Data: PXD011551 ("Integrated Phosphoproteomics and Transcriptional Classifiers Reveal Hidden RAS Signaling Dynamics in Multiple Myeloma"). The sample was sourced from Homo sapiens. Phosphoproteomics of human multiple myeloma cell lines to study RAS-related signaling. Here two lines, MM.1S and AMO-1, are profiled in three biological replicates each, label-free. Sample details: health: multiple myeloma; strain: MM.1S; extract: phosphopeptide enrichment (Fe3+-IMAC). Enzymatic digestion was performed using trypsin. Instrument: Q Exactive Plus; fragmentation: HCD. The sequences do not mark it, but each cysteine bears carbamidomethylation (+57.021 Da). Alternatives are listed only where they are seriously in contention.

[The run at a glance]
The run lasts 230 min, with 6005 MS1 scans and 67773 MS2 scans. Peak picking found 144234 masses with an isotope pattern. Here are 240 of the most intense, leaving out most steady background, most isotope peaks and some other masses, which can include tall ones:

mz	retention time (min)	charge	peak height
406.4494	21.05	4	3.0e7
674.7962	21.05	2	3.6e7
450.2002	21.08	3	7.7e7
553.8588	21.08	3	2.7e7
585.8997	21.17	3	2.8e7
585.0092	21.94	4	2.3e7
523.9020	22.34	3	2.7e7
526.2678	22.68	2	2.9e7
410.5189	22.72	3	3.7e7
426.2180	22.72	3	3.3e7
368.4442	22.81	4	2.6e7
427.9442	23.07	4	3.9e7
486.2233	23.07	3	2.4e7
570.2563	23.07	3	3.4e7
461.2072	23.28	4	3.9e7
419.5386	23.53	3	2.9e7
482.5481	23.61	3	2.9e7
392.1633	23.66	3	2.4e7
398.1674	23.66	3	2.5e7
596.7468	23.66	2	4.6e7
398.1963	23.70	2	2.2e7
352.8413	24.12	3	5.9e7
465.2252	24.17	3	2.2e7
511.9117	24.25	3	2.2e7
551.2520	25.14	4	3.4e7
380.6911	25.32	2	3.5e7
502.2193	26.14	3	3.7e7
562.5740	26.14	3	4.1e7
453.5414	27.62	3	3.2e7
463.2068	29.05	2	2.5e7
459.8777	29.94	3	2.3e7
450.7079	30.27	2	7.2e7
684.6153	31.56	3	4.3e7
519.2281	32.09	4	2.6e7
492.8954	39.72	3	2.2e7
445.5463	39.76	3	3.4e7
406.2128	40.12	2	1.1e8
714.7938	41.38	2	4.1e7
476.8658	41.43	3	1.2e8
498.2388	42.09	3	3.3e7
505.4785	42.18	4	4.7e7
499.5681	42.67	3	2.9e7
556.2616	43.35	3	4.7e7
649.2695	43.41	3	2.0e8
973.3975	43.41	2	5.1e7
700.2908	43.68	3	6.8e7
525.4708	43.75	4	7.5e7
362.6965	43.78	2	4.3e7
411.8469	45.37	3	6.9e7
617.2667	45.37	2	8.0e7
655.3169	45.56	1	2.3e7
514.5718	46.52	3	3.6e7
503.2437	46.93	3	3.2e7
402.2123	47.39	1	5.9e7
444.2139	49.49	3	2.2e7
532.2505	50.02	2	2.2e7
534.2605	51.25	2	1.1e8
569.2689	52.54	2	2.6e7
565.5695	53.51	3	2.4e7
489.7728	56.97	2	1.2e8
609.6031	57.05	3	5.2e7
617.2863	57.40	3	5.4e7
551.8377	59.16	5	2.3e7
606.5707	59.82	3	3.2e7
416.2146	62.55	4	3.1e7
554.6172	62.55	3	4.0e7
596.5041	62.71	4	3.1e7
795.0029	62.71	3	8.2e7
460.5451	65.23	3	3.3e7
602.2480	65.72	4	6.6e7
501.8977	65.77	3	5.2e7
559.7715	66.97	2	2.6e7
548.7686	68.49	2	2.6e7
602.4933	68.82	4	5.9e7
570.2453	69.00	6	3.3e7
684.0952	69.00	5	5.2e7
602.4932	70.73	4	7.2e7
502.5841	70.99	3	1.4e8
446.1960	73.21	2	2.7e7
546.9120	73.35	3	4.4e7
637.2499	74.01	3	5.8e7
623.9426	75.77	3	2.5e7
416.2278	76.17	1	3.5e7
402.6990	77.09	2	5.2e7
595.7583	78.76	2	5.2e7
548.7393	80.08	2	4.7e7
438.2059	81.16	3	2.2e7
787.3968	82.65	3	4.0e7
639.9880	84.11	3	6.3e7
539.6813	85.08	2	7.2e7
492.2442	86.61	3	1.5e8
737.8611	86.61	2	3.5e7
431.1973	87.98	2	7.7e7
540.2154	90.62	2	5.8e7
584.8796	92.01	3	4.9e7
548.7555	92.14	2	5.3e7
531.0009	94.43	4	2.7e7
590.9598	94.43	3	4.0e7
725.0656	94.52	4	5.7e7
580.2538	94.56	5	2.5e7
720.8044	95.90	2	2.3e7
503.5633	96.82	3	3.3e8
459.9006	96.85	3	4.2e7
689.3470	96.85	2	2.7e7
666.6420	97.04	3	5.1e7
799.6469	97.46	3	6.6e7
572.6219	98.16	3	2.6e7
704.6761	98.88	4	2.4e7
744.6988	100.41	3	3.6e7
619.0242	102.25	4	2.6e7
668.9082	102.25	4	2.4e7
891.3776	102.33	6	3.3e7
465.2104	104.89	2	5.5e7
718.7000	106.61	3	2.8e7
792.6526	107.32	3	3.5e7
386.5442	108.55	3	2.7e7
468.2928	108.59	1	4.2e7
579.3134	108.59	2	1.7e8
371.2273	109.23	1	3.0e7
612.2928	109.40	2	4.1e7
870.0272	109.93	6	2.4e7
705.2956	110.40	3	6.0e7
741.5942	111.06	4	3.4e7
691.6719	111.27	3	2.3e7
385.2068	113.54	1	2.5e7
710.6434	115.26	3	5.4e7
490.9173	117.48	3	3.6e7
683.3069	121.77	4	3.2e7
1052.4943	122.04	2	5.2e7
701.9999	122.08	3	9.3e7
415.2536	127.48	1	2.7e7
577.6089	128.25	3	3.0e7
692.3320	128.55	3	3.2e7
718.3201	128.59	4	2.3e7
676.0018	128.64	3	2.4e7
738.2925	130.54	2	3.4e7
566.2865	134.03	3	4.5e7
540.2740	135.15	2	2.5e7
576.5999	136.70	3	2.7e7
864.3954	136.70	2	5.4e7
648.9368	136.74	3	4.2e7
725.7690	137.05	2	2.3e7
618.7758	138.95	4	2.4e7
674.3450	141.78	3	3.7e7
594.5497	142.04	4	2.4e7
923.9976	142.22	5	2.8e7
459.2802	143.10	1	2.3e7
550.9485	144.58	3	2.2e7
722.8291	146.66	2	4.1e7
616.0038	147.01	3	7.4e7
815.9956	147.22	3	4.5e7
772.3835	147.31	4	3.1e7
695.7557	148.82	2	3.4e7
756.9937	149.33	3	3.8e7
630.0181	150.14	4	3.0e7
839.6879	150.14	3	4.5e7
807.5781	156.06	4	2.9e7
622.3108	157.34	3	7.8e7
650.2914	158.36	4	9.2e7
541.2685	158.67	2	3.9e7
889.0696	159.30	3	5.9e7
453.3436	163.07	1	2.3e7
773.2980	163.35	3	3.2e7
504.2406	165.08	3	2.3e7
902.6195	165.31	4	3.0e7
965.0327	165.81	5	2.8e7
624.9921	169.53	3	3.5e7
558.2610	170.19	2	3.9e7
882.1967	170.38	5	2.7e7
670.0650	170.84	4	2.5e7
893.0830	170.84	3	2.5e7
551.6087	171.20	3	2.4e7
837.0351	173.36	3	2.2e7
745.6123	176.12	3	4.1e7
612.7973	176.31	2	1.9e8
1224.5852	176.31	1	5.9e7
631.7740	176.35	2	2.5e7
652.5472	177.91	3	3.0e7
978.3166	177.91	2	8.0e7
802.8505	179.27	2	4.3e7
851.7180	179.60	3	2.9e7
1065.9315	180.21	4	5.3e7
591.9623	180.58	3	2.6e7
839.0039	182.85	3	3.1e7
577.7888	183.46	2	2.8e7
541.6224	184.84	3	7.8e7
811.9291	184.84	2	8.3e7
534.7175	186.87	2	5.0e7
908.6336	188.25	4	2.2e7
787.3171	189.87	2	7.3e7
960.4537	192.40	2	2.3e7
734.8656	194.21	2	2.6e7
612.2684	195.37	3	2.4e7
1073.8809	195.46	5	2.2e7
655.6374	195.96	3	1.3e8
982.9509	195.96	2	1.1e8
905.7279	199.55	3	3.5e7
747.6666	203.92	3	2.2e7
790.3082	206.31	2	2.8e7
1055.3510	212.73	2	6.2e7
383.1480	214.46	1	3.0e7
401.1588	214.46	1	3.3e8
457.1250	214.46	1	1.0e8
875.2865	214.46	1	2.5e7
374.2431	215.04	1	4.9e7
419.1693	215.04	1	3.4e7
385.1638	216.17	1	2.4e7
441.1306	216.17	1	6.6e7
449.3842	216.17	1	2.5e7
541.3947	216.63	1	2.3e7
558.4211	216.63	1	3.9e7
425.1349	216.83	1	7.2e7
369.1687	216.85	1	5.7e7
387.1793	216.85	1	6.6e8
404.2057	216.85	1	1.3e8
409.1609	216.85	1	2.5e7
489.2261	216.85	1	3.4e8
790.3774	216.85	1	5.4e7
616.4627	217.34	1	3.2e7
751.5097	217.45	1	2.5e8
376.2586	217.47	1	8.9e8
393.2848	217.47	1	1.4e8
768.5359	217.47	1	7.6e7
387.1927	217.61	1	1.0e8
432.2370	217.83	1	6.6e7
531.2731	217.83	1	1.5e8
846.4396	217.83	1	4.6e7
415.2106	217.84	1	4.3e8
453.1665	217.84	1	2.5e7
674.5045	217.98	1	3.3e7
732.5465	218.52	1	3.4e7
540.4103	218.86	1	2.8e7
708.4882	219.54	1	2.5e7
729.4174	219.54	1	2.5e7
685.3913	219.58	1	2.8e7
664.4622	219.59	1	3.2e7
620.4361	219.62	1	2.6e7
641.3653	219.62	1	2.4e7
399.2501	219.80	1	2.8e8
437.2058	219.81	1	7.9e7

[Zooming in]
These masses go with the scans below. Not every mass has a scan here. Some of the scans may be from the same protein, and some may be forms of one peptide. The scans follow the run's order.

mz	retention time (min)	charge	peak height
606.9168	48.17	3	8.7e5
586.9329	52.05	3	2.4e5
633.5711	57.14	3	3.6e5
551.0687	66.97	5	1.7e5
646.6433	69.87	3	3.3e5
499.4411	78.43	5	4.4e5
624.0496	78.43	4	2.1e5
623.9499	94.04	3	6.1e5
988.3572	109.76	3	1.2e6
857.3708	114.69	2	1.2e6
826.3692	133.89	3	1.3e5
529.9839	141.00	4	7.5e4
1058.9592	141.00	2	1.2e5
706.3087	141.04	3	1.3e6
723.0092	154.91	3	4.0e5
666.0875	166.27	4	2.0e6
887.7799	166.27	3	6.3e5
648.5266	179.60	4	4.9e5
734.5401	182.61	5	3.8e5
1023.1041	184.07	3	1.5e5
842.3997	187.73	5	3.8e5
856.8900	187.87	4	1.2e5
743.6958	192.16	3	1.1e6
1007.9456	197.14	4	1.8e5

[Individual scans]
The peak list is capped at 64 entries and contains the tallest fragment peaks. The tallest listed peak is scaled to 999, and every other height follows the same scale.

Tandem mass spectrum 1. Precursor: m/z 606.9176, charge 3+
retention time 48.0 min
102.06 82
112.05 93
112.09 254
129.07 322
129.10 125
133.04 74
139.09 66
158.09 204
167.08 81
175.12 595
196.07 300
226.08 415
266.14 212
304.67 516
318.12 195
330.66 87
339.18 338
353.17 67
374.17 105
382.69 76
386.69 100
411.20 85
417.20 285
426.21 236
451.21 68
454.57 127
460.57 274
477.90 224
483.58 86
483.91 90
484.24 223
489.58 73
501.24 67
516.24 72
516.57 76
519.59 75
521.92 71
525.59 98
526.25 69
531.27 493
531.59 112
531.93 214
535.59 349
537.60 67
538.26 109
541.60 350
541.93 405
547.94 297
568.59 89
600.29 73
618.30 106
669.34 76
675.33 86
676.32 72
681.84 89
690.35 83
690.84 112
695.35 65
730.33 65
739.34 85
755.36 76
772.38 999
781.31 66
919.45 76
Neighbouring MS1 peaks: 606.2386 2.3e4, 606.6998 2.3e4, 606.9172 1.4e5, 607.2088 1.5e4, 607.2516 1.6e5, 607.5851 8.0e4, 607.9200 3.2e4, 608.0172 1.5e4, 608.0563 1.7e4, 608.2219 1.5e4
Ions assigned:
imm E 102.06
imm R-NH3 112.09
imm C(cam) 133.04
y1-NH3 158.09
y1 175.12
y4++ 266.14
y2-NH3 318.12
y7++ 386.69
y4 531.27
y5-H2O 600.29
y5 618.30
y6 675.33
y12-H3PO4++ 690.35
y12-H2O++ 730.33
y12++ 739.34
y7-NH3 755.36
y7 772.38
Suggested sequence: SSS(+79.97)PERRS(+79.97)PGSPVCR
Certainty: toss-up
Other contenders: S(+79.97)SSPERRS(+79.97)PGSPVCR (long shot); SS(+79.97)SPERRS(+79.97)PGSPVCR (long shot)
The site of the modification is ambiguous.

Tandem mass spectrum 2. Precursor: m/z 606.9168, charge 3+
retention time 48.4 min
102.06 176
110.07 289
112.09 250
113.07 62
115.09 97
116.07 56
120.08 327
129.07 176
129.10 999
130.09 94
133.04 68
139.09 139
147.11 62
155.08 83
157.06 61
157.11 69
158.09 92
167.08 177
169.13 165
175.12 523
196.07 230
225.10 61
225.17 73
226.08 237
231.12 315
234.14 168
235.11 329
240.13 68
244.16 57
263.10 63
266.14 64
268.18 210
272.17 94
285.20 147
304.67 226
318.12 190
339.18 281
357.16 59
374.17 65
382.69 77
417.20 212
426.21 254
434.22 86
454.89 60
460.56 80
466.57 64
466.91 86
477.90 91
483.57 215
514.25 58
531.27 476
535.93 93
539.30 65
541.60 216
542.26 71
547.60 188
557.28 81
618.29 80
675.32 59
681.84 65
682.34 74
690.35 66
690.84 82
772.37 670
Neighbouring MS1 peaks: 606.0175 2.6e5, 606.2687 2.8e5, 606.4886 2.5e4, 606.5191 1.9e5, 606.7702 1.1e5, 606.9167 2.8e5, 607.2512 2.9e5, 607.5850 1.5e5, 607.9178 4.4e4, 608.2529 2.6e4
Ions assigned:
imm E 102.06
imm R-NH3 112.09
imm C(cam) 133.04
b2-H2O 157.06
y1-H2O 157.11
y1-NH3 158.09
y1 175.12
y4++ 266.14
y2-NH3 318.12
internal PVC 357.16
y3 434.22
y4-NH3 514.25
y4 531.27
internal PERR 539.30
y5 618.29
y6 675.32
y12-H3PO4++ 690.35
y7 772.37
Suggested sequence: SSS(+79.97)PERRS(+79.97)PGSPVCR
Certainty: toss-up
Other contenders: SS(+79.97)SPERRS(+79.97)PGSPVCR (long shot); S(+79.97)SSPERRS(+79.97)PGSPVCR (long shot)
The site of the modification is ambiguous.

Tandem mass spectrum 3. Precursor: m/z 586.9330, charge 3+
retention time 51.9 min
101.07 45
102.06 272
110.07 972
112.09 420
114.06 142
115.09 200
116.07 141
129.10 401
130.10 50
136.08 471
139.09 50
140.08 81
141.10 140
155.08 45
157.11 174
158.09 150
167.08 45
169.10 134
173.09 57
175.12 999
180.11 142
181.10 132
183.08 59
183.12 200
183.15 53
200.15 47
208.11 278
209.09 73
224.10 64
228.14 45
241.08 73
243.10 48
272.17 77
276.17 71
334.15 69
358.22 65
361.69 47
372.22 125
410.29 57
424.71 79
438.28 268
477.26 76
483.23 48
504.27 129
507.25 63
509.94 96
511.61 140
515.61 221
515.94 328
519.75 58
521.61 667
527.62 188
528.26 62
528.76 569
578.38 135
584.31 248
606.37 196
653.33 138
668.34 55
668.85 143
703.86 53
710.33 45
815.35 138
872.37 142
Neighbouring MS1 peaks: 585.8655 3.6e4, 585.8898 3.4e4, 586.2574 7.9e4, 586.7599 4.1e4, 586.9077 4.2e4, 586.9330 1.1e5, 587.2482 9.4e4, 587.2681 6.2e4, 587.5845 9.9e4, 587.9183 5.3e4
Ions assigned:
imm H 110.07
imm R-NH3 112.09
imm Y 136.08
y1-H2O 157.11
y1-NH3 158.09
y1 175.12
a2 200.15
b2 228.14
y2 276.17
b7++ 372.22
a4 410.29
b4 438.28
a6 578.38
b6 606.37
Suggested sequence: RAPLPAHY(+79.97)RSSS(+79.97)TR
Certainty: long shot
Other contenders: RAPLPAHY(+79.97)RS(+79.97)SSTR (long shot); RAPLPAHY(+79.97)RSS(+79.97)STR (long shot); RAPLPAHYRSS(+79.97)S(+79.97)TR (long shot)
The site of the modification is ambiguous.

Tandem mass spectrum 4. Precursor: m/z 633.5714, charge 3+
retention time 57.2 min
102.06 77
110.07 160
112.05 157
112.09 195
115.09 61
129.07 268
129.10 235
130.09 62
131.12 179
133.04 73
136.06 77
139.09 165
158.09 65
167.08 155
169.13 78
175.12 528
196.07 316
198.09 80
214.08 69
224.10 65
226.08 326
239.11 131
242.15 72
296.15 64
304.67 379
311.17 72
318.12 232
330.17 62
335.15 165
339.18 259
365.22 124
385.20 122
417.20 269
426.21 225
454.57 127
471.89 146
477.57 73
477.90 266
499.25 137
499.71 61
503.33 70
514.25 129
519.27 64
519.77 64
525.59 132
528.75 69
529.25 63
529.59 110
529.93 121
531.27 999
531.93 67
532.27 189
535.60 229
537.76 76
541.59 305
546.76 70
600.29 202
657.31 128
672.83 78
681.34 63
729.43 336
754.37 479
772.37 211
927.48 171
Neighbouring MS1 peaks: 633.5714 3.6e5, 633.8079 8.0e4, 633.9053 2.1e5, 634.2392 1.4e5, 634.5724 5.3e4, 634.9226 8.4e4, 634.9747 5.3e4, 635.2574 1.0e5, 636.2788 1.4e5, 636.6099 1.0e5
Ions assigned:
imm E 102.06
imm R-NH3 112.09
imm C(cam) 133.04
y1-NH3 158.09
y1 175.12
y2-NH3 318.12
y2 335.15
y9-H3PO4++ 499.25
y4-NH3 514.25
y4 531.27
y5-H3PO4 600.29
y6-H3PO4 657.31
y7-H3PO4 754.37
Suggested sequence: S(+79.97)SS(+79.97)PERRSPGS(+79.97)PVCR
Certainty: long shot
Other contenders: SSS(+79.97)PERRS(+79.97)PGS(+79.97)PVCR (long shot); S(+79.97)SSPERRS(+79.97)PGS(+79.97)PVCR (long shot); SS(+79.97)S(+79.97)PERRSPGS(+79.97)PVCR (long shot)
The site of the modification is ambiguous.

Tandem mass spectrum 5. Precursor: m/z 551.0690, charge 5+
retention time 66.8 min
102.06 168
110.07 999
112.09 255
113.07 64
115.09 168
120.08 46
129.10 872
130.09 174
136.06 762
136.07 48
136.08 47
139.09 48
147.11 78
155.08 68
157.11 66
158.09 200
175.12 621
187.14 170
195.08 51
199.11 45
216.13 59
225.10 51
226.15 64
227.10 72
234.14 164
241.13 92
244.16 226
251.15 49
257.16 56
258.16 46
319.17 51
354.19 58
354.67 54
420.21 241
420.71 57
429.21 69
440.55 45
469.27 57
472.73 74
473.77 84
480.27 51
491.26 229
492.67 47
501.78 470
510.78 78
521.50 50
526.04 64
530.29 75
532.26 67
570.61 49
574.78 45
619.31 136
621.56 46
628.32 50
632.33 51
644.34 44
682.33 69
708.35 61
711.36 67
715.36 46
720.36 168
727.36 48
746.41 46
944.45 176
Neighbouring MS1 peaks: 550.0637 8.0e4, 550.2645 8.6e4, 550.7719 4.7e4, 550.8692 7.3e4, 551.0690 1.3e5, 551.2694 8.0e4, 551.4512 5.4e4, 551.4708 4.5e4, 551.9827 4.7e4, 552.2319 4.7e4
Ions assigned:
a1 102.06
imm H 110.07
imm R-NH3 112.09
y1-H2O 157.11
y1-NH3 158.09
y1 175.12
y3 319.17
y4 420.21
y8-NH3++ 420.71
y8++ 429.21
y9++ 472.73
y5 491.26
y6 619.31
y7 720.36
y9 944.45
Suggested sequence: EKDRQS(+79.97)PLHGNHITISHTQATGSR selected as M+1
Certainty: likely
Other contenders: EKDRQSPLHGNHIT(+79.97)ISHTQATGSR selected as M+1 (long shot)
The site of the modification is ambiguous.

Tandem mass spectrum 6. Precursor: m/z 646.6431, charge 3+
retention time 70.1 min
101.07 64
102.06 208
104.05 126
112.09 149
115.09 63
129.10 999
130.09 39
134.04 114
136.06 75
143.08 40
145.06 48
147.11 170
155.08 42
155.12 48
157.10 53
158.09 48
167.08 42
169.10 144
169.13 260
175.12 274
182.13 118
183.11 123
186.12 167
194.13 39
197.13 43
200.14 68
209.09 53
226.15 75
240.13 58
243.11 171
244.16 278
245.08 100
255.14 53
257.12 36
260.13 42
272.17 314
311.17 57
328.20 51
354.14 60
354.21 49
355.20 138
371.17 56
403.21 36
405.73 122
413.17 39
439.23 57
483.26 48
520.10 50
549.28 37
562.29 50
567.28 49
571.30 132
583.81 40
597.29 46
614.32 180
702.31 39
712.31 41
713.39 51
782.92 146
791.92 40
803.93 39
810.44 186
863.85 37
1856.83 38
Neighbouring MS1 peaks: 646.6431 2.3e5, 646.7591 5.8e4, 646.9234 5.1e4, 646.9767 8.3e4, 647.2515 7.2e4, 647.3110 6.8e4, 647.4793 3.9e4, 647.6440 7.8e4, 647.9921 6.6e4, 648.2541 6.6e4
Ions assigned:
imm Q 101.07
imm M 104.05
y1-H2O 129.10
y1-NH3 130.09
y1 147.11
b2-NH3 169.10
b2 186.12
y2-H2O 226.15
y2 244.16
b3-H2O 255.14
internal PVN 311.17
y3-H2O 354.21
y3-NH3 355.20
internal NQQ 371.17
y7++ 405.73
internal PVNQ 439.23
y4-NH3 483.26
internal PVNQQ 567.28
y5-NH3 597.29
y5 614.32
y6 713.39
y7 810.44
Suggested sequence: KGSLKN(+0.98)GS(+79.97)MGSPVNQQPK
Certainty: very likely

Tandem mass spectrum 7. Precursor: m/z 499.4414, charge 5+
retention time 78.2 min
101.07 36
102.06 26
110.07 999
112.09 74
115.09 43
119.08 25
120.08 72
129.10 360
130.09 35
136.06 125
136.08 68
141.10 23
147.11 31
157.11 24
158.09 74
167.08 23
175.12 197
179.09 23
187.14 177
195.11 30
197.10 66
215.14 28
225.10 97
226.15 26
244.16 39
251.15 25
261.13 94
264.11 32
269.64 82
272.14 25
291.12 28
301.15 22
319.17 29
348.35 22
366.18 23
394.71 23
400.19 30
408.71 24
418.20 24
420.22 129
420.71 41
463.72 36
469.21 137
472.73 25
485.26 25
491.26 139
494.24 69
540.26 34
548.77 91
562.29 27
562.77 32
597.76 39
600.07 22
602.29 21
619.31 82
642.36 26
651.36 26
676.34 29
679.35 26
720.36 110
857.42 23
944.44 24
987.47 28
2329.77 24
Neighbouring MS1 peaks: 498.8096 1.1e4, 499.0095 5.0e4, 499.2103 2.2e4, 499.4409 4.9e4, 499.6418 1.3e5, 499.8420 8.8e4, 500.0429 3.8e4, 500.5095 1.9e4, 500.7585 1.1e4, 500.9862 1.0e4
Ions assigned:
imm Q 101.07
imm H 110.07
imm R-NH3 112.09
y1-H2O 157.11
y1-NH3 158.09
y1 175.12
internal IT-CO 187.14
internal SH-CO 197.10
internal IT 215.14
internal SH 225.10
internal LH 251.15
b2 272.14
y6-H2O++ 301.15
y3 319.17
b3 400.19
b7-H3PO4++ 408.71
y4 420.22
y9-H2O++ 463.72
b4-H3PO4 469.21
y9++ 472.73
y5 491.26
b9-H3PO4++ 494.24
b10-H3PO4++ 562.77
y6-NH3 602.29
y6 619.31
b6-H3PO4 679.35
y7 720.36
y8 857.42
y9 944.44
b9-H3PO4 987.47
Suggested sequence: DRQS(+79.97)PLHGNHITISHTQATGSR
Certainty: near certain

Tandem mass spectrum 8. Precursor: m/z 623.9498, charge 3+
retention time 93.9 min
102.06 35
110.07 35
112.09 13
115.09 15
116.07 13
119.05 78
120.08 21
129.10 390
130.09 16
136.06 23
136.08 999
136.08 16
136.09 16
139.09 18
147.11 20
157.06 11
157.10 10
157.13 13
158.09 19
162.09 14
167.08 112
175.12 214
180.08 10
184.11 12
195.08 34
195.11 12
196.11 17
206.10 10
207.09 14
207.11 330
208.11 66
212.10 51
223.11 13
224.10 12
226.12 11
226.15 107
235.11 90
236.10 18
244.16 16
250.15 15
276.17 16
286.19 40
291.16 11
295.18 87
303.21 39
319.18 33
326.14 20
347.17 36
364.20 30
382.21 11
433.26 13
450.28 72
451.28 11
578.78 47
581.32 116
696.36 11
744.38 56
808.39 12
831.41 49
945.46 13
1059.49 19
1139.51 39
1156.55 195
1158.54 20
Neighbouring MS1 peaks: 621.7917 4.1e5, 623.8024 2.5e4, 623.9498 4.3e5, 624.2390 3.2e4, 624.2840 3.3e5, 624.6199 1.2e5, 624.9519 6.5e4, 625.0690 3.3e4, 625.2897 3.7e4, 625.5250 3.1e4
Ions assigned:
imm R-NH3 112.09
imm F 120.08
imm Y 136.08
y1-NH3 158.09
y1 175.12
internal PN-CO 184.11
a2 207.11
internal PN 212.10
internal PK 226.15
b2 235.11
internal FK 276.17
y2-NH3 286.19
y4++ 291.16
y2 303.21
internal PNN 326.14
y3-NH3 433.26
y3 450.28
y9++ 578.78
y4 581.32
y5 744.38
y6 831.41
y7 945.46
y8 1059.49
y9 1156.55
Suggested sequence: YASS(+79.97)PKPNNSYMFKR
Certainty: likely
Other contenders: YAS(+79.97)SPKPNNSYMFKR (long shot)
The site of the modification is ambiguous.

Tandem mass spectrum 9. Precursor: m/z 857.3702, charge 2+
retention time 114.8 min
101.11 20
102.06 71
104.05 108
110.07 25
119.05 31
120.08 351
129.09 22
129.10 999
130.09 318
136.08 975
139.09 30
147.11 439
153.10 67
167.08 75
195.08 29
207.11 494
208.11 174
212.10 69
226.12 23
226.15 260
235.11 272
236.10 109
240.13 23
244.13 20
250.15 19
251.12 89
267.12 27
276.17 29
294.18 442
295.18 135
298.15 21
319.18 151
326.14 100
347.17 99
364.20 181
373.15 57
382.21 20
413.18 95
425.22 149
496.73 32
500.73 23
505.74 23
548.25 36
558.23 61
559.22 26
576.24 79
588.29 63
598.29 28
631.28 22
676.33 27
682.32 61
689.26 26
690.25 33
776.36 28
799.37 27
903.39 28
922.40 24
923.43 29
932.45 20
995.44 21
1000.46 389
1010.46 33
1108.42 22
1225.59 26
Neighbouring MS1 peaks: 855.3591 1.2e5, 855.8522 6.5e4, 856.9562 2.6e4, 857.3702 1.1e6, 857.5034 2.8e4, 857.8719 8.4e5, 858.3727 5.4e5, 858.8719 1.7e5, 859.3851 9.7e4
Ions assigned:
imm K 101.11
imm M 104.05
imm F 120.08
y1-H2O 129.10
y1-NH3 130.09
imm Y 136.08
y1 147.11
a2 207.11
internal PN 212.10
internal PK 226.15
b2 235.11
y2-H2O 276.17
y2 294.18
internal PNN 326.14
internal PNNS 413.18
y3 425.22
y8++ 500.73
internal PNNSY 576.24
y4 588.29
y7 903.39
y8 1000.46
y10 1225.59
Suggested sequence: YASS(+79.97)PKPNNSYMFK
Certainty: toss-up
Other contenders: YAS(+79.97)SPKPNNSYMFK (toss-up)
The site of the modification is ambiguous.

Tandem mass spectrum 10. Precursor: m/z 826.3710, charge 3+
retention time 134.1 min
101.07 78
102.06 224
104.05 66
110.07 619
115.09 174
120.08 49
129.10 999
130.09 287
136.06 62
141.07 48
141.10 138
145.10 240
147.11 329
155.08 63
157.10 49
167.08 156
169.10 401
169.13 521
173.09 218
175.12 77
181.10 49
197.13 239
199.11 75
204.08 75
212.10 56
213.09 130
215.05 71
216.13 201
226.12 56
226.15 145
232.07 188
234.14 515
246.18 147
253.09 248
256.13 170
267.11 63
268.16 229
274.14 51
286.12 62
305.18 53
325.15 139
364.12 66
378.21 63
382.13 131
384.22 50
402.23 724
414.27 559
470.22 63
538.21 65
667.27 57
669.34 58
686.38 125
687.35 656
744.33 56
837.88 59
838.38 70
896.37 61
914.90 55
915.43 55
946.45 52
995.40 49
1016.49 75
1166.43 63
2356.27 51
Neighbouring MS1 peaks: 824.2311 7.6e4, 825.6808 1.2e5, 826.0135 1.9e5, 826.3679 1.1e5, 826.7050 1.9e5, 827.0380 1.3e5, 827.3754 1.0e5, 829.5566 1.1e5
Ions assigned:
imm E 102.06
imm M 104.05
imm H 110.07
y1-H2O 129.10
y1-NH3 130.09
internal PA-CO 141.10
a2 145.10
y1 147.11
b2-H2O 155.08
internal GV 157.10
internal PA 169.10
b2 173.09
internal DP 213.09
y2-H2O 216.13
internal PK 226.15
y2 234.14
internal HD 253.09
b3-H2O 256.13
internal EH 267.11
b3 274.14
internal PGM 286.12
y3 305.18
internal EHD-H2O 364.12
internal EHD 382.13
y4-H2O 384.22
y4 402.23
y9++ 470.22
y7-H2O 669.34
y7 687.35
b8 896.37
Suggested sequence: TATS(+79.97)PKETVEEGVEHDPGMPASK
Certainty: likely
Other contenders: TATSPKET(+79.97)VEEGVEHDPGMPASK (long shot)
The site of the modification is ambiguous.

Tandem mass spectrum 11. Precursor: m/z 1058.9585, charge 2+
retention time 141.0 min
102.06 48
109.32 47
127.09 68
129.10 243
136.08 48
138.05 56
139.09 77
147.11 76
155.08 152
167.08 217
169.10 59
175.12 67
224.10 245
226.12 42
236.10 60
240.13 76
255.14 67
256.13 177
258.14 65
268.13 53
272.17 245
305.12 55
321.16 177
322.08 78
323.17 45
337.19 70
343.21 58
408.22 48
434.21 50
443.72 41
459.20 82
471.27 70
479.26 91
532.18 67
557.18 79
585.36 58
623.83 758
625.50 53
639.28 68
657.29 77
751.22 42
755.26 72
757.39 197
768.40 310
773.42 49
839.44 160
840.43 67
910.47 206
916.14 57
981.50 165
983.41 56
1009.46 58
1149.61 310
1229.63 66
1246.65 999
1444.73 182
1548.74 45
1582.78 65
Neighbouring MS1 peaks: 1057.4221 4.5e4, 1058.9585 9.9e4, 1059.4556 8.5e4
Ions assigned:
imm E 102.06
a2 127.09
b2 155.08
internal PA 169.10
y1 175.12
b3-H3PO4 224.10
internal PAA 240.13
y2-NH3 255.14
y2 272.17
b4-H3PO4 321.16
b3 322.08
internal PPAA 337.19
y3 343.21
internal PPAAA 408.22
y4 471.27
internal PPAAAA 479.26
y13++ 623.83
y16-H3PO4++ 757.39
y7 768.40
y8 839.44
y9 910.47
y12 1149.61
y13-NH3 1229.63
y13 1246.65
Suggested sequence: GPS(+79.97)PSS(+79.97)PTPPAAAAPAEQAPR
Certainty: very likely
Other contenders: GPS(+79.97)PS(+79.97)SPTPPAAAAPAEQAPR (long shot)
The site of the modification is ambiguous.

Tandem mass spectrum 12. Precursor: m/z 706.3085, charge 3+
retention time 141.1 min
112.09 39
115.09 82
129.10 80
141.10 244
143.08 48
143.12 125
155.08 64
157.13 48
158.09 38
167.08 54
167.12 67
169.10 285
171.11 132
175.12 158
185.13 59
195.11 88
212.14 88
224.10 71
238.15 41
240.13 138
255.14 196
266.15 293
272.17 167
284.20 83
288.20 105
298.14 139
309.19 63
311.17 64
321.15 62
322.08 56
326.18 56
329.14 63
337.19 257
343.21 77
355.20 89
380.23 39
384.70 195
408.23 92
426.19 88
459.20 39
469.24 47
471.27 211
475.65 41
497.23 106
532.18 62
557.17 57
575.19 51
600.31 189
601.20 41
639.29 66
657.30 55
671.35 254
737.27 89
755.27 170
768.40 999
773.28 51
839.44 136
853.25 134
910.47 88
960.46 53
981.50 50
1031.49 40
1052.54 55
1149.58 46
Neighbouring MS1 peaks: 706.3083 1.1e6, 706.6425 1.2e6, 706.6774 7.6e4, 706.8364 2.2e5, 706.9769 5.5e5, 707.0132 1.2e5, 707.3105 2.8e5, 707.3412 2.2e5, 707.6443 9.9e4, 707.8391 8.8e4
Same neutral mass as scan 11, in a different charge state and at about the same time. Recurring here: scan 11's b3, y1, y2, y3, y4, y7, y8 and y9.
Ions assigned:
imm R-NH3 112.09
internal AA-CO 115.09
internal PA-CO 141.10
internal AA 143.08
b2 155.08
y1-NH3 158.09
internal PP-CO 167.12
internal PA 169.10
y1 175.12
internal PP 195.11
b3-H3PO4 224.10
internal PAA 240.13
y2-NH3 255.14
internal PPA 266.15
y2 272.17
internal PAE 298.14
internal PAAA 311.17
b4-H3PO4 321.15
b3 322.08
y3-NH3 326.18
internal AEQ 329.14
internal PPAA 337.19
y3 343.21
y7++ 384.70
y4 471.27
internal PAEQA 497.23
b6-H3PO4 575.19
y5 600.31
y6 671.35
y7 768.40
b8-H3PO4 773.28
y8 839.44
b8-H2O 853.25
y9 910.47
Suggested sequence: GPS(+79.97)PSS(+79.97)PTPPAAAAPAEQAPR
Certainty: likely
Other contenders: GPS(+79.97)PS(+79.97)SPTPPAAAAPAEQAPR (long shot); GPS(+79.97)PSSPT(+79.97)PPAAAAPAEQAPR (long shot)
The site of the modification is ambiguous.

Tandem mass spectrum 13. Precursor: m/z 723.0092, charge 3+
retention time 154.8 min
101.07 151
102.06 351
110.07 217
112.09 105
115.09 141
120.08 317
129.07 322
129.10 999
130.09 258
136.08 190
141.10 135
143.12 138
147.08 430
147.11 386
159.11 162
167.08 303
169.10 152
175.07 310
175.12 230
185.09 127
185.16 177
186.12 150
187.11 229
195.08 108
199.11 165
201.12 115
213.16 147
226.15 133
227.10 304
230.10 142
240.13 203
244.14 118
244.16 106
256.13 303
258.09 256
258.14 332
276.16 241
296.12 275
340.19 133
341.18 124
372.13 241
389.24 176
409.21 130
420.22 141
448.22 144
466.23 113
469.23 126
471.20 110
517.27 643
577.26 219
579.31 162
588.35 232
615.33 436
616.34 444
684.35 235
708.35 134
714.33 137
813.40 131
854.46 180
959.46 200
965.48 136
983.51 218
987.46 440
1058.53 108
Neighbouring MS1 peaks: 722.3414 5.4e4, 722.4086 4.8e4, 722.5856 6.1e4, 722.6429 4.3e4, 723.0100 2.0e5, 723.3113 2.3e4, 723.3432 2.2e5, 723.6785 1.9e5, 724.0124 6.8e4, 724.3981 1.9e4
Ions assigned:
imm E 102.06
imm R-NH3 112.09
y1-H2O 129.10
y1-NH3 130.09
a2 147.08
y1 147.11
b2 175.07
b3-H2O 256.13
y2-H2O 258.14
y2 276.16
internal PEL 340.19
internal PCN 372.13
y3 389.24
internal PELE 469.23
internal VPCN 471.20
b5 517.27
a6 588.35
y5 615.33
b6 616.34
y6-H3PO4 684.35
y8-H3PO4 854.46
y9-H3PO4 983.51
b9 987.46
Suggested sequence: SSVSRVPCNVEGIS(+79.97)PELEK
Certainty: near certain

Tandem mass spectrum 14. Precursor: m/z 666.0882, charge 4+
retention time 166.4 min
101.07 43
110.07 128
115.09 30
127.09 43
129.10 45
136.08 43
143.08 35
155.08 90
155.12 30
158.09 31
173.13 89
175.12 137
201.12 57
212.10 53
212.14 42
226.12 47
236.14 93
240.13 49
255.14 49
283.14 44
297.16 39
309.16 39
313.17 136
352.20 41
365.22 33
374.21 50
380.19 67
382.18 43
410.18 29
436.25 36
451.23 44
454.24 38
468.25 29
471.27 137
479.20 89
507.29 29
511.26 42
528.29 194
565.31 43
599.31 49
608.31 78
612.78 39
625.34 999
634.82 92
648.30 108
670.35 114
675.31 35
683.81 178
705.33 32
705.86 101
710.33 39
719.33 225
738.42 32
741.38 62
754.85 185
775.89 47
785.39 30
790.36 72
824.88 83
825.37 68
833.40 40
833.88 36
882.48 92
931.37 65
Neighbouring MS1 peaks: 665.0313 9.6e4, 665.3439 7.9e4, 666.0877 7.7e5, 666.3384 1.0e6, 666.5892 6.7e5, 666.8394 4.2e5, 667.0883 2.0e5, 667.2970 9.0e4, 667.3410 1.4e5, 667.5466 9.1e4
Ions assigned:
imm Q 101.07
imm H 110.07
internal AA-CO 115.09
internal PG-CO 127.09
internal AA 143.08
internal PG 155.08
y1-NH3 158.09
internal SL-CO 173.13
y1 175.12
internal SL 201.12
internal GPG 212.10
internal PGA 226.12
y5++ 236.14
internal GPGA 283.14
internal PGAA 297.16
internal PGPG 309.16
y7++ 313.17
internal PPVA 365.22
y4 374.21
internal PGPGA 380.19
a4 382.18
b4 410.18
internal PPVAA 436.25
internal PGPGAA 451.23
y5-NH3 454.24
y5 471.27
b5-H3PO4 479.20
internal PPVAAA 507.29
y6-NH3 511.26
y6 528.29
b12-H3PO4++ 599.31
y7-NH3 608.31
b11++ 612.78
y7 625.34
b13-H3PO4++ 634.82
b12++ 648.30
b14-H3PO4++ 670.35
b13-NH3++ 675.31
b13++ 683.81
b15-H3PO4++ 705.86
b14-H2O++ 710.33
b14++ 719.33
y8 738.42
b16-H3PO4++ 741.38
b15++ 754.85
b16++ 790.36
b17-H2O++ 824.88
b17-NH3++ 825.37
b8-H3PO4 833.40
b17++ 833.88
y10 882.48
b8 931.37
Suggested sequence: GSQHS(+79.97)PTRPPVAAAAASLGSLPGPGAAR
Certainty: very likely

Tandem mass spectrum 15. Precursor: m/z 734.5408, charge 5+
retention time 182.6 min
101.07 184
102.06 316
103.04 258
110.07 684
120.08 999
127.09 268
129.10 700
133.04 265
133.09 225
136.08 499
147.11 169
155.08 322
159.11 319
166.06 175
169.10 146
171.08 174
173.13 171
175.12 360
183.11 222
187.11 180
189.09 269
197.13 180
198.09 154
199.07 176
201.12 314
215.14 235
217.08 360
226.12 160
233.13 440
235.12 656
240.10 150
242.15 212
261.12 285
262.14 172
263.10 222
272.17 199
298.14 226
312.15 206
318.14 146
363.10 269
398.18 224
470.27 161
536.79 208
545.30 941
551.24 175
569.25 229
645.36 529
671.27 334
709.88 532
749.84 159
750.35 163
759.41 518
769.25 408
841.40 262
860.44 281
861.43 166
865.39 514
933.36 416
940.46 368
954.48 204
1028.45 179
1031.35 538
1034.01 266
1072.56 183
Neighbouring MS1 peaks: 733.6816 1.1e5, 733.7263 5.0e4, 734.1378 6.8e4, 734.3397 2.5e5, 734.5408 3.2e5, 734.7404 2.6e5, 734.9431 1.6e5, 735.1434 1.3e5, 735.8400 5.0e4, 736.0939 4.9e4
Ions assigned:
imm Q 101.07
imm H 110.07
y1-H2O 129.10
imm C(cam) 133.04
imm Y 136.08
y1 147.11
b2-H2O 171.08
y3-NH3++ 187.11
b2 189.09
y2 262.14
y12++ 749.84
y12++ isotope 750.35
y7 865.39
y8 1028.45
Suggested sequence: TSS(+79.97)LDTITGPYLTGQWPRDPHVHYPSCMKDK selected as M+1
Certainty: long shot
Other contenders: TSSLDTITGPY(+79.97)LTGQWPRDPHVHYPSCMKDK selected as M+1 (long shot); TS(+79.97)SLDTITGPYLTGQWPRDPHVHYPSCMKDK selected as M+1 (long shot); TSSLDT(+79.97)ITGPYLTGQWPRDPHVHYPSCMKDK selected as M+1 (long shot)
The site of the modification is ambiguous.

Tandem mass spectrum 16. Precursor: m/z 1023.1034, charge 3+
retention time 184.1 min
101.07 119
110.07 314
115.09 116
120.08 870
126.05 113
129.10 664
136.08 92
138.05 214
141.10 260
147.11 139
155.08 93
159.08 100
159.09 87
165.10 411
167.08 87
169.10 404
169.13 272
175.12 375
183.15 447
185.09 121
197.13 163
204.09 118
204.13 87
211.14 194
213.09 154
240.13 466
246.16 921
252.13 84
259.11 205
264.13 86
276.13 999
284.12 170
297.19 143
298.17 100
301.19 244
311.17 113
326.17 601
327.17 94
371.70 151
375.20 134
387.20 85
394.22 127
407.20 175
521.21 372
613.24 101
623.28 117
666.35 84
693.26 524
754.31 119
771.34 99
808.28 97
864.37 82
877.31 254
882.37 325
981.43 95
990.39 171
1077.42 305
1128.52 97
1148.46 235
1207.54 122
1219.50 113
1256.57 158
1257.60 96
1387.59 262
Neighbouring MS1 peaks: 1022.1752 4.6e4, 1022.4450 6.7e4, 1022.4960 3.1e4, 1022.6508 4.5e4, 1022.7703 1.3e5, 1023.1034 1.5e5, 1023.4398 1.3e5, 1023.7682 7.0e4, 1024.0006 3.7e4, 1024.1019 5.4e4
Ions assigned:
imm Q 101.07
imm H 110.07
imm F 120.08
internal PA-CO 141.10
internal AS 159.08
internal PA 169.10
internal VP-CO 169.13
y1 175.12
internal PL-CO 183.15
internal DP-CO 185.09
internal VP 197.13
internal PL 211.14
internal DP 213.09
internal PAA 240.13
y2 246.16
b2-NH3 259.11
b2 276.13
internal DPA 284.12
internal VPT 298.17
internal PAAA 311.17
internal PLD 326.17
b3 375.20
internal PTAH 407.20
y4 521.21
internal PTAHSE 623.28
y6 693.26
y7 808.28
y8-H3PO4 877.31
y9-H3PO4 990.39
y10-H3PO4 1077.42
b10 1128.52
y11-H3PO4 1148.46
y12-H3PO4 1219.50
b11 1256.57
y14-H3PO4 1387.59
Suggested sequence: FQVPTAHSEMQPLDPAAASIS(+79.97)DGDCDAR selected as M+1
Certainty: near certain

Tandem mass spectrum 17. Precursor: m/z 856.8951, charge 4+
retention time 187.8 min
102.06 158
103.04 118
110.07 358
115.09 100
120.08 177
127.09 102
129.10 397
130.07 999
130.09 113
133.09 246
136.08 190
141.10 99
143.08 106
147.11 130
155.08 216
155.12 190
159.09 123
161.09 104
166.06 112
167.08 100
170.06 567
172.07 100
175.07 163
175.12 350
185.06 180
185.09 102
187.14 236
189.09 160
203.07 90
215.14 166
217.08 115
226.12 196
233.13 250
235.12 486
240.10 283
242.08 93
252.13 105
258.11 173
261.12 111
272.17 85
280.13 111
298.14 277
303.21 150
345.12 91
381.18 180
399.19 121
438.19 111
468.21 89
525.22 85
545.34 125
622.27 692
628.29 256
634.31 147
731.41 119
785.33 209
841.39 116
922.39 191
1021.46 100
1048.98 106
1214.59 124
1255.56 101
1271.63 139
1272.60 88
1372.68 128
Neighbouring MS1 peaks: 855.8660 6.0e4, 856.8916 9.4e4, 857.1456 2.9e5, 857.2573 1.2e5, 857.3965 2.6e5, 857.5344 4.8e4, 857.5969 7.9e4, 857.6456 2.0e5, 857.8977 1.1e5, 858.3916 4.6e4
Ions assigned:
imm H 110.07
y1-H2O 129.10
y1-NH3 130.09
imm Y 136.08
y1 147.11
imm W 159.09
a2 161.09
b2 189.09
b3-H3PO4 258.11
y2-NH3 261.12
internal PSC 345.12
y3 438.19
y4 525.22
y5 622.27
y10++ 628.29
internal PHVHY 634.31
y6 785.33
y7 922.39
y8 1021.46
y10 1255.56
b23-H3PO4++ 1271.63
Suggested sequence: TSS(+79.97)LDTITGPYLTGQWPRDPHVHYPSCMK
Certainty: toss-up
Other contenders: TSSLDT(+79.97)ITGPYLTGQWPRDPHVHYPSCMK (long shot); TSSLDTITGPYLT(+79.97)GQWPRDPHVHYPSCMK (long shot); TSSLDTIT(+79.97)GPYLTGQWPRDPHVHYPSCMK (long shot)
The site of the modification is ambiguous.

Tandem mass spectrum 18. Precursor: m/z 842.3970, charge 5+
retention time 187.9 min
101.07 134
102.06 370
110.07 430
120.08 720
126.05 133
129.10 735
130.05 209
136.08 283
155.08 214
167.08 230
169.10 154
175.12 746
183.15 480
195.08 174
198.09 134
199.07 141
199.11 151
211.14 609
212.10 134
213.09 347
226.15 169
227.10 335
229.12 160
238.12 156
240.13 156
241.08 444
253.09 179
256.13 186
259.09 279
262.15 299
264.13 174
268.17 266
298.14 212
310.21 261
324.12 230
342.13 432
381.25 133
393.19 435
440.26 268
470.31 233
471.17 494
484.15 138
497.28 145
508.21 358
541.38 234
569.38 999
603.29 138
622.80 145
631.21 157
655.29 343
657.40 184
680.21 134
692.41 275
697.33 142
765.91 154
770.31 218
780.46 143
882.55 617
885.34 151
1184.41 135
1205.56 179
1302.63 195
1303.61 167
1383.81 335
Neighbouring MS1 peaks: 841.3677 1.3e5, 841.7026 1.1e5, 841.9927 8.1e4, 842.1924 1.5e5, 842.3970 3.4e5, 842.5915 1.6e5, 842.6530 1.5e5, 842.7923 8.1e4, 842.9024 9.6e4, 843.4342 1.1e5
Ions assigned:
imm Q 101.07
imm E 102.06
imm F 120.08
imm Y 136.08
y1 175.12
y2 262.15
internal PLV 310.21
internal PDE-H2O 324.12
internal PDE 342.13
internal PLVA 381.25
y3 393.19
b4 470.31
y4 508.21
a5 541.38
b5 569.38
y5 655.29
b14++ 765.91
y6 770.31
y7 885.34
y10-H2O 1184.41
Suggested sequence: TRLVVPNKGYSSLDQS(+79.97)PDEKPLVALDTDSDDDFDMSR selected as M+2
Certainty: toss-up
Other contenders: TRLVVPNKGYSSLDQSPDEKPLVALDTDS(+79.97)DDDFDMSR selected as M+2 (long shot)
The site of the modification is ambiguous.

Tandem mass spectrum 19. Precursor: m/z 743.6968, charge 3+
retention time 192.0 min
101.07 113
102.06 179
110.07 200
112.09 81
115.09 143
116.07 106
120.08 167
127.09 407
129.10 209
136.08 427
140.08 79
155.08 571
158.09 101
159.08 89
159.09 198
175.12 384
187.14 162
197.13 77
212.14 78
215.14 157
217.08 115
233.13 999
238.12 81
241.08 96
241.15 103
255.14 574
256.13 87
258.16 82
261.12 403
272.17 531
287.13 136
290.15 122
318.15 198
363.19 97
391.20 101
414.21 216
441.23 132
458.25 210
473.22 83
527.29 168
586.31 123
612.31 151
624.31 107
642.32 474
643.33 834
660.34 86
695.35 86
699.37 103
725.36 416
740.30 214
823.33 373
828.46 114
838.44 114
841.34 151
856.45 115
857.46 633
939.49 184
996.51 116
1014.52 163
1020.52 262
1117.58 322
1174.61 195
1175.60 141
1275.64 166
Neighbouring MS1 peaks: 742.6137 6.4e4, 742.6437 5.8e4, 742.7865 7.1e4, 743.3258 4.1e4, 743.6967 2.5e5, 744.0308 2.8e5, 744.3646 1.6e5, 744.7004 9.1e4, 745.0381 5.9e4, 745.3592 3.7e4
Ions assigned:
imm Q 101.07
imm R-NH3 112.09
internal GP-CO 127.09
imm Y 136.08
internal GP 155.08
y1-NH3 158.09
internal TG 159.08
imm W 159.09
y1 175.12
internal TI-CO 187.14
internal TI-H2O 197.13
internal TI 215.14
internal DT 217.08
internal PY-CO 233.13
internal TGP-H2O 238.12
y2-NH3 255.14
internal TGP 256.13
b2 258.16
internal PY 261.12
y2 272.17
internal TGQ 287.13
internal GPY 318.15
b4-H3PO4 414.21
y3-NH3 441.23
y3 458.25
b5-H3PO4 527.29
y4 586.31
b6-H3PO4 642.32
y5 643.33
internal PYLTGQ 660.34
b6 740.30
b7-H2O 823.33
b7 841.34
b8-H3PO4 856.45
y7 857.46
b10-H3PO4 1014.52
y8 1020.52
y9 1117.58
y11 1275.64
Suggested sequence: RTS(+79.97)SLDTITGPYLTGQWPR
Certainty: toss-up
Other contenders: RTSS(+79.97)LDTITGPYLTGQWPR (toss-up)
The site of the modification is ambiguous.

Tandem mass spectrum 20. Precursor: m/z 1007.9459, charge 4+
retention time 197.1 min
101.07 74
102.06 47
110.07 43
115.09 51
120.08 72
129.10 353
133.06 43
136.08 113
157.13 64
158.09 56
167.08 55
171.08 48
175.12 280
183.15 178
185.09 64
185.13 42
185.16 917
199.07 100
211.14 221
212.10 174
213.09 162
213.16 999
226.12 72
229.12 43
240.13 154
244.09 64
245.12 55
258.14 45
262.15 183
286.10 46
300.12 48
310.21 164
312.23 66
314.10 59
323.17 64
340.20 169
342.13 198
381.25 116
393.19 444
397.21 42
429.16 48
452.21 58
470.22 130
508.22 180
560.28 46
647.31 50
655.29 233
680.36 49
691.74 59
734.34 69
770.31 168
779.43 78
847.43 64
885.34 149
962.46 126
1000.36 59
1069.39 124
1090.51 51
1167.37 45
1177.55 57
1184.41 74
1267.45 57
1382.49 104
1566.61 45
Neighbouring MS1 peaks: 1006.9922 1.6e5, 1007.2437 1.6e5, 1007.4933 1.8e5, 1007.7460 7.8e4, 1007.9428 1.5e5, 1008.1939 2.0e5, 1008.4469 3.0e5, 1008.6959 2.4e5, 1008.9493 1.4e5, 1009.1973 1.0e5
Ions assigned:
imm Q 101.07
imm E 102.06
imm F 120.08
imm Y 136.08
internal AL-CO 157.13
y1-NH3 158.09
y1 175.12
internal PL-CO 183.15
internal PD-CO 185.09
internal AL 185.13
a2 185.16
internal PL 211.14
internal PN 212.10
internal PD 213.09
b2 213.16
internal EK-H2O 240.13
internal DQ 244.09
y2-NH3 245.12
internal EK 258.14
y2 262.15
internal PLV 310.21
b3 312.23
internal PNK 340.20
internal PDE 342.13
internal PLVA 381.25
y3 393.19
internal PDEK 470.22
y4 508.22
internal PNKGY 560.28
internal PNKGYS 647.31
y5 655.29
internal PDEKPL 680.36
y6 770.31
y7 885.34
y8 1000.36
y9-H3PO4 1069.39
y9 1167.37
y10-H3PO4 1184.41
Suggested sequence: LVVPNKGYSSLDQS(+79.97)PDEKPLVALDTDS(+79.97)DDDFDMSR
Certainty: long shot
Other contenders: LVVPNKGYS(+79.97)SLDQSPDEKPLVALDTDS(+79.97)DDDFDMSR (long shot); LVVPNKGYSS(+79.97)LDQSPDEKPLVALDTDS(+79.97)DDDFDMSR (long shot); LVVPNKGY(+79.97)SSLDQSPDEKPLVALDTDS(+79.97)DDDFDMSR (long shot)
The site of the modification is ambiguous.

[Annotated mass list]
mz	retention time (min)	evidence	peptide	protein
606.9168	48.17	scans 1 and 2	SSS(+79.97)PERRS(+79.97)PGSPVCR (site uncertain)	GLCCI1
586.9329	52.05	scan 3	RAPLPAHY(+79.97)RSSS(+79.97)TR (only a guess)	GLCCI1, if the peptide is right
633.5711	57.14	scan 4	S(+79.97)SS(+79.97)PERRSPGS(+79.97)PVCR (only a guess)	GLCCI1, if the peptide is right
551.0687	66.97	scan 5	EKDRQS(+79.97)PLHGNHITISHTQATGSR selected as M+1 (site uncertain)	GLCCI1
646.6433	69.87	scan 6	KGSLKN(+0.98)GS(+79.97)MGSPVNQQPK	FAM219A
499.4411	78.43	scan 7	DRQS(+79.97)PLHGNHITISHTQATGSR	GLCCI1
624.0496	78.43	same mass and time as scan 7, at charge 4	DRQS(+79.97)PLHGNHITISHTQATGSR	GLCCI1
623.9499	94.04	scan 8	YASS(+79.97)PKPNNSYMFKR (site uncertain)	GLCCI1
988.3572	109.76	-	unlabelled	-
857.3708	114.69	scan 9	YASS(+79.97)PKPNNSYMFK (site uncertain)	GLCCI1
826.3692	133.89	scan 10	TATS(+79.97)PKETVEEGVEHDPGMPASK (site uncertain)	NSD1
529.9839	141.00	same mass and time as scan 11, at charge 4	GPS(+79.97)PSS(+79.97)PTPPAAAAPAEQAPR (site uncertain)	GLCCI1
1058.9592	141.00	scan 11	GPS(+79.97)PSS(+79.97)PTPPAAAAPAEQAPR (site uncertain)	GLCCI1
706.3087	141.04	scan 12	GPS(+79.97)PSS(+79.97)PTPPAAAAPAEQAPR (site uncertain)	GLCCI1
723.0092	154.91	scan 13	SSVSRVPCNVEGIS(+79.97)PELEK	GLCCI1
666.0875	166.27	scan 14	GSQHS(+79.97)PTRPPVAAAAASLGSLPGPGAAR	GLCCI1
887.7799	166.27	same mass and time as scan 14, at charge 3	GSQHS(+79.97)PTRPPVAAAAASLGSLPGPGAAR	GLCCI1
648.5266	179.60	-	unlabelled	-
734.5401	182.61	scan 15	TSS(+79.97)LDTITGPYLTGQWPRDPHVHYPSCMKDK selected as M+1 (only a guess)	GLCCI1, if the peptide is right
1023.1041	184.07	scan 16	FQVPTAHSEMQPLDPAAASIS(+79.97)DGDCDAR selected as M+1	FAM219A
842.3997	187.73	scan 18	TRLVVPNKGYSSLDQS(+79.97)PDEKPLVALDTDSDDDFDMSR selected as M+2 (uncertain)	FAM219A, if the peptide is right
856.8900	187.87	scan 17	TSS(+79.97)LDTITGPYLTGQWPRDPHVHYPSCMK (only a guess)	GLCCI1, if the peptide is right
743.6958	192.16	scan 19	RTS(+79.97)SLDTITGPYLTGQWPR (site uncertain)	GLCCI1
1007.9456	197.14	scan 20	LVVPNKGYSSLDQS(+79.97)PDEKPLVALDTDS(+79.97)DDDFDMSR (only a guess)	FAM219A, if the peptide is right

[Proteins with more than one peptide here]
- Scans 1, 2, 5, 7, 8, 9, 11, 12, 13, 14 and 19: 9 peptides of Glucocorticoid-induced transcript 1 protein (GLCCI1, Q86VQ1). These scans cover residues 75-123, 138-152, 169-187, 253-276, 290-308 and 403-417 of its 547 residues. Scans 3, 4, 15 and 17 may belong here too.
- Scans 6 and 16: 2 peptides of Protein FAM219A (FAM219A, Q8IW50). These scans cover residues 8-35 and 62-79 of its 185 residues. Scans 18 and 20 may belong here too.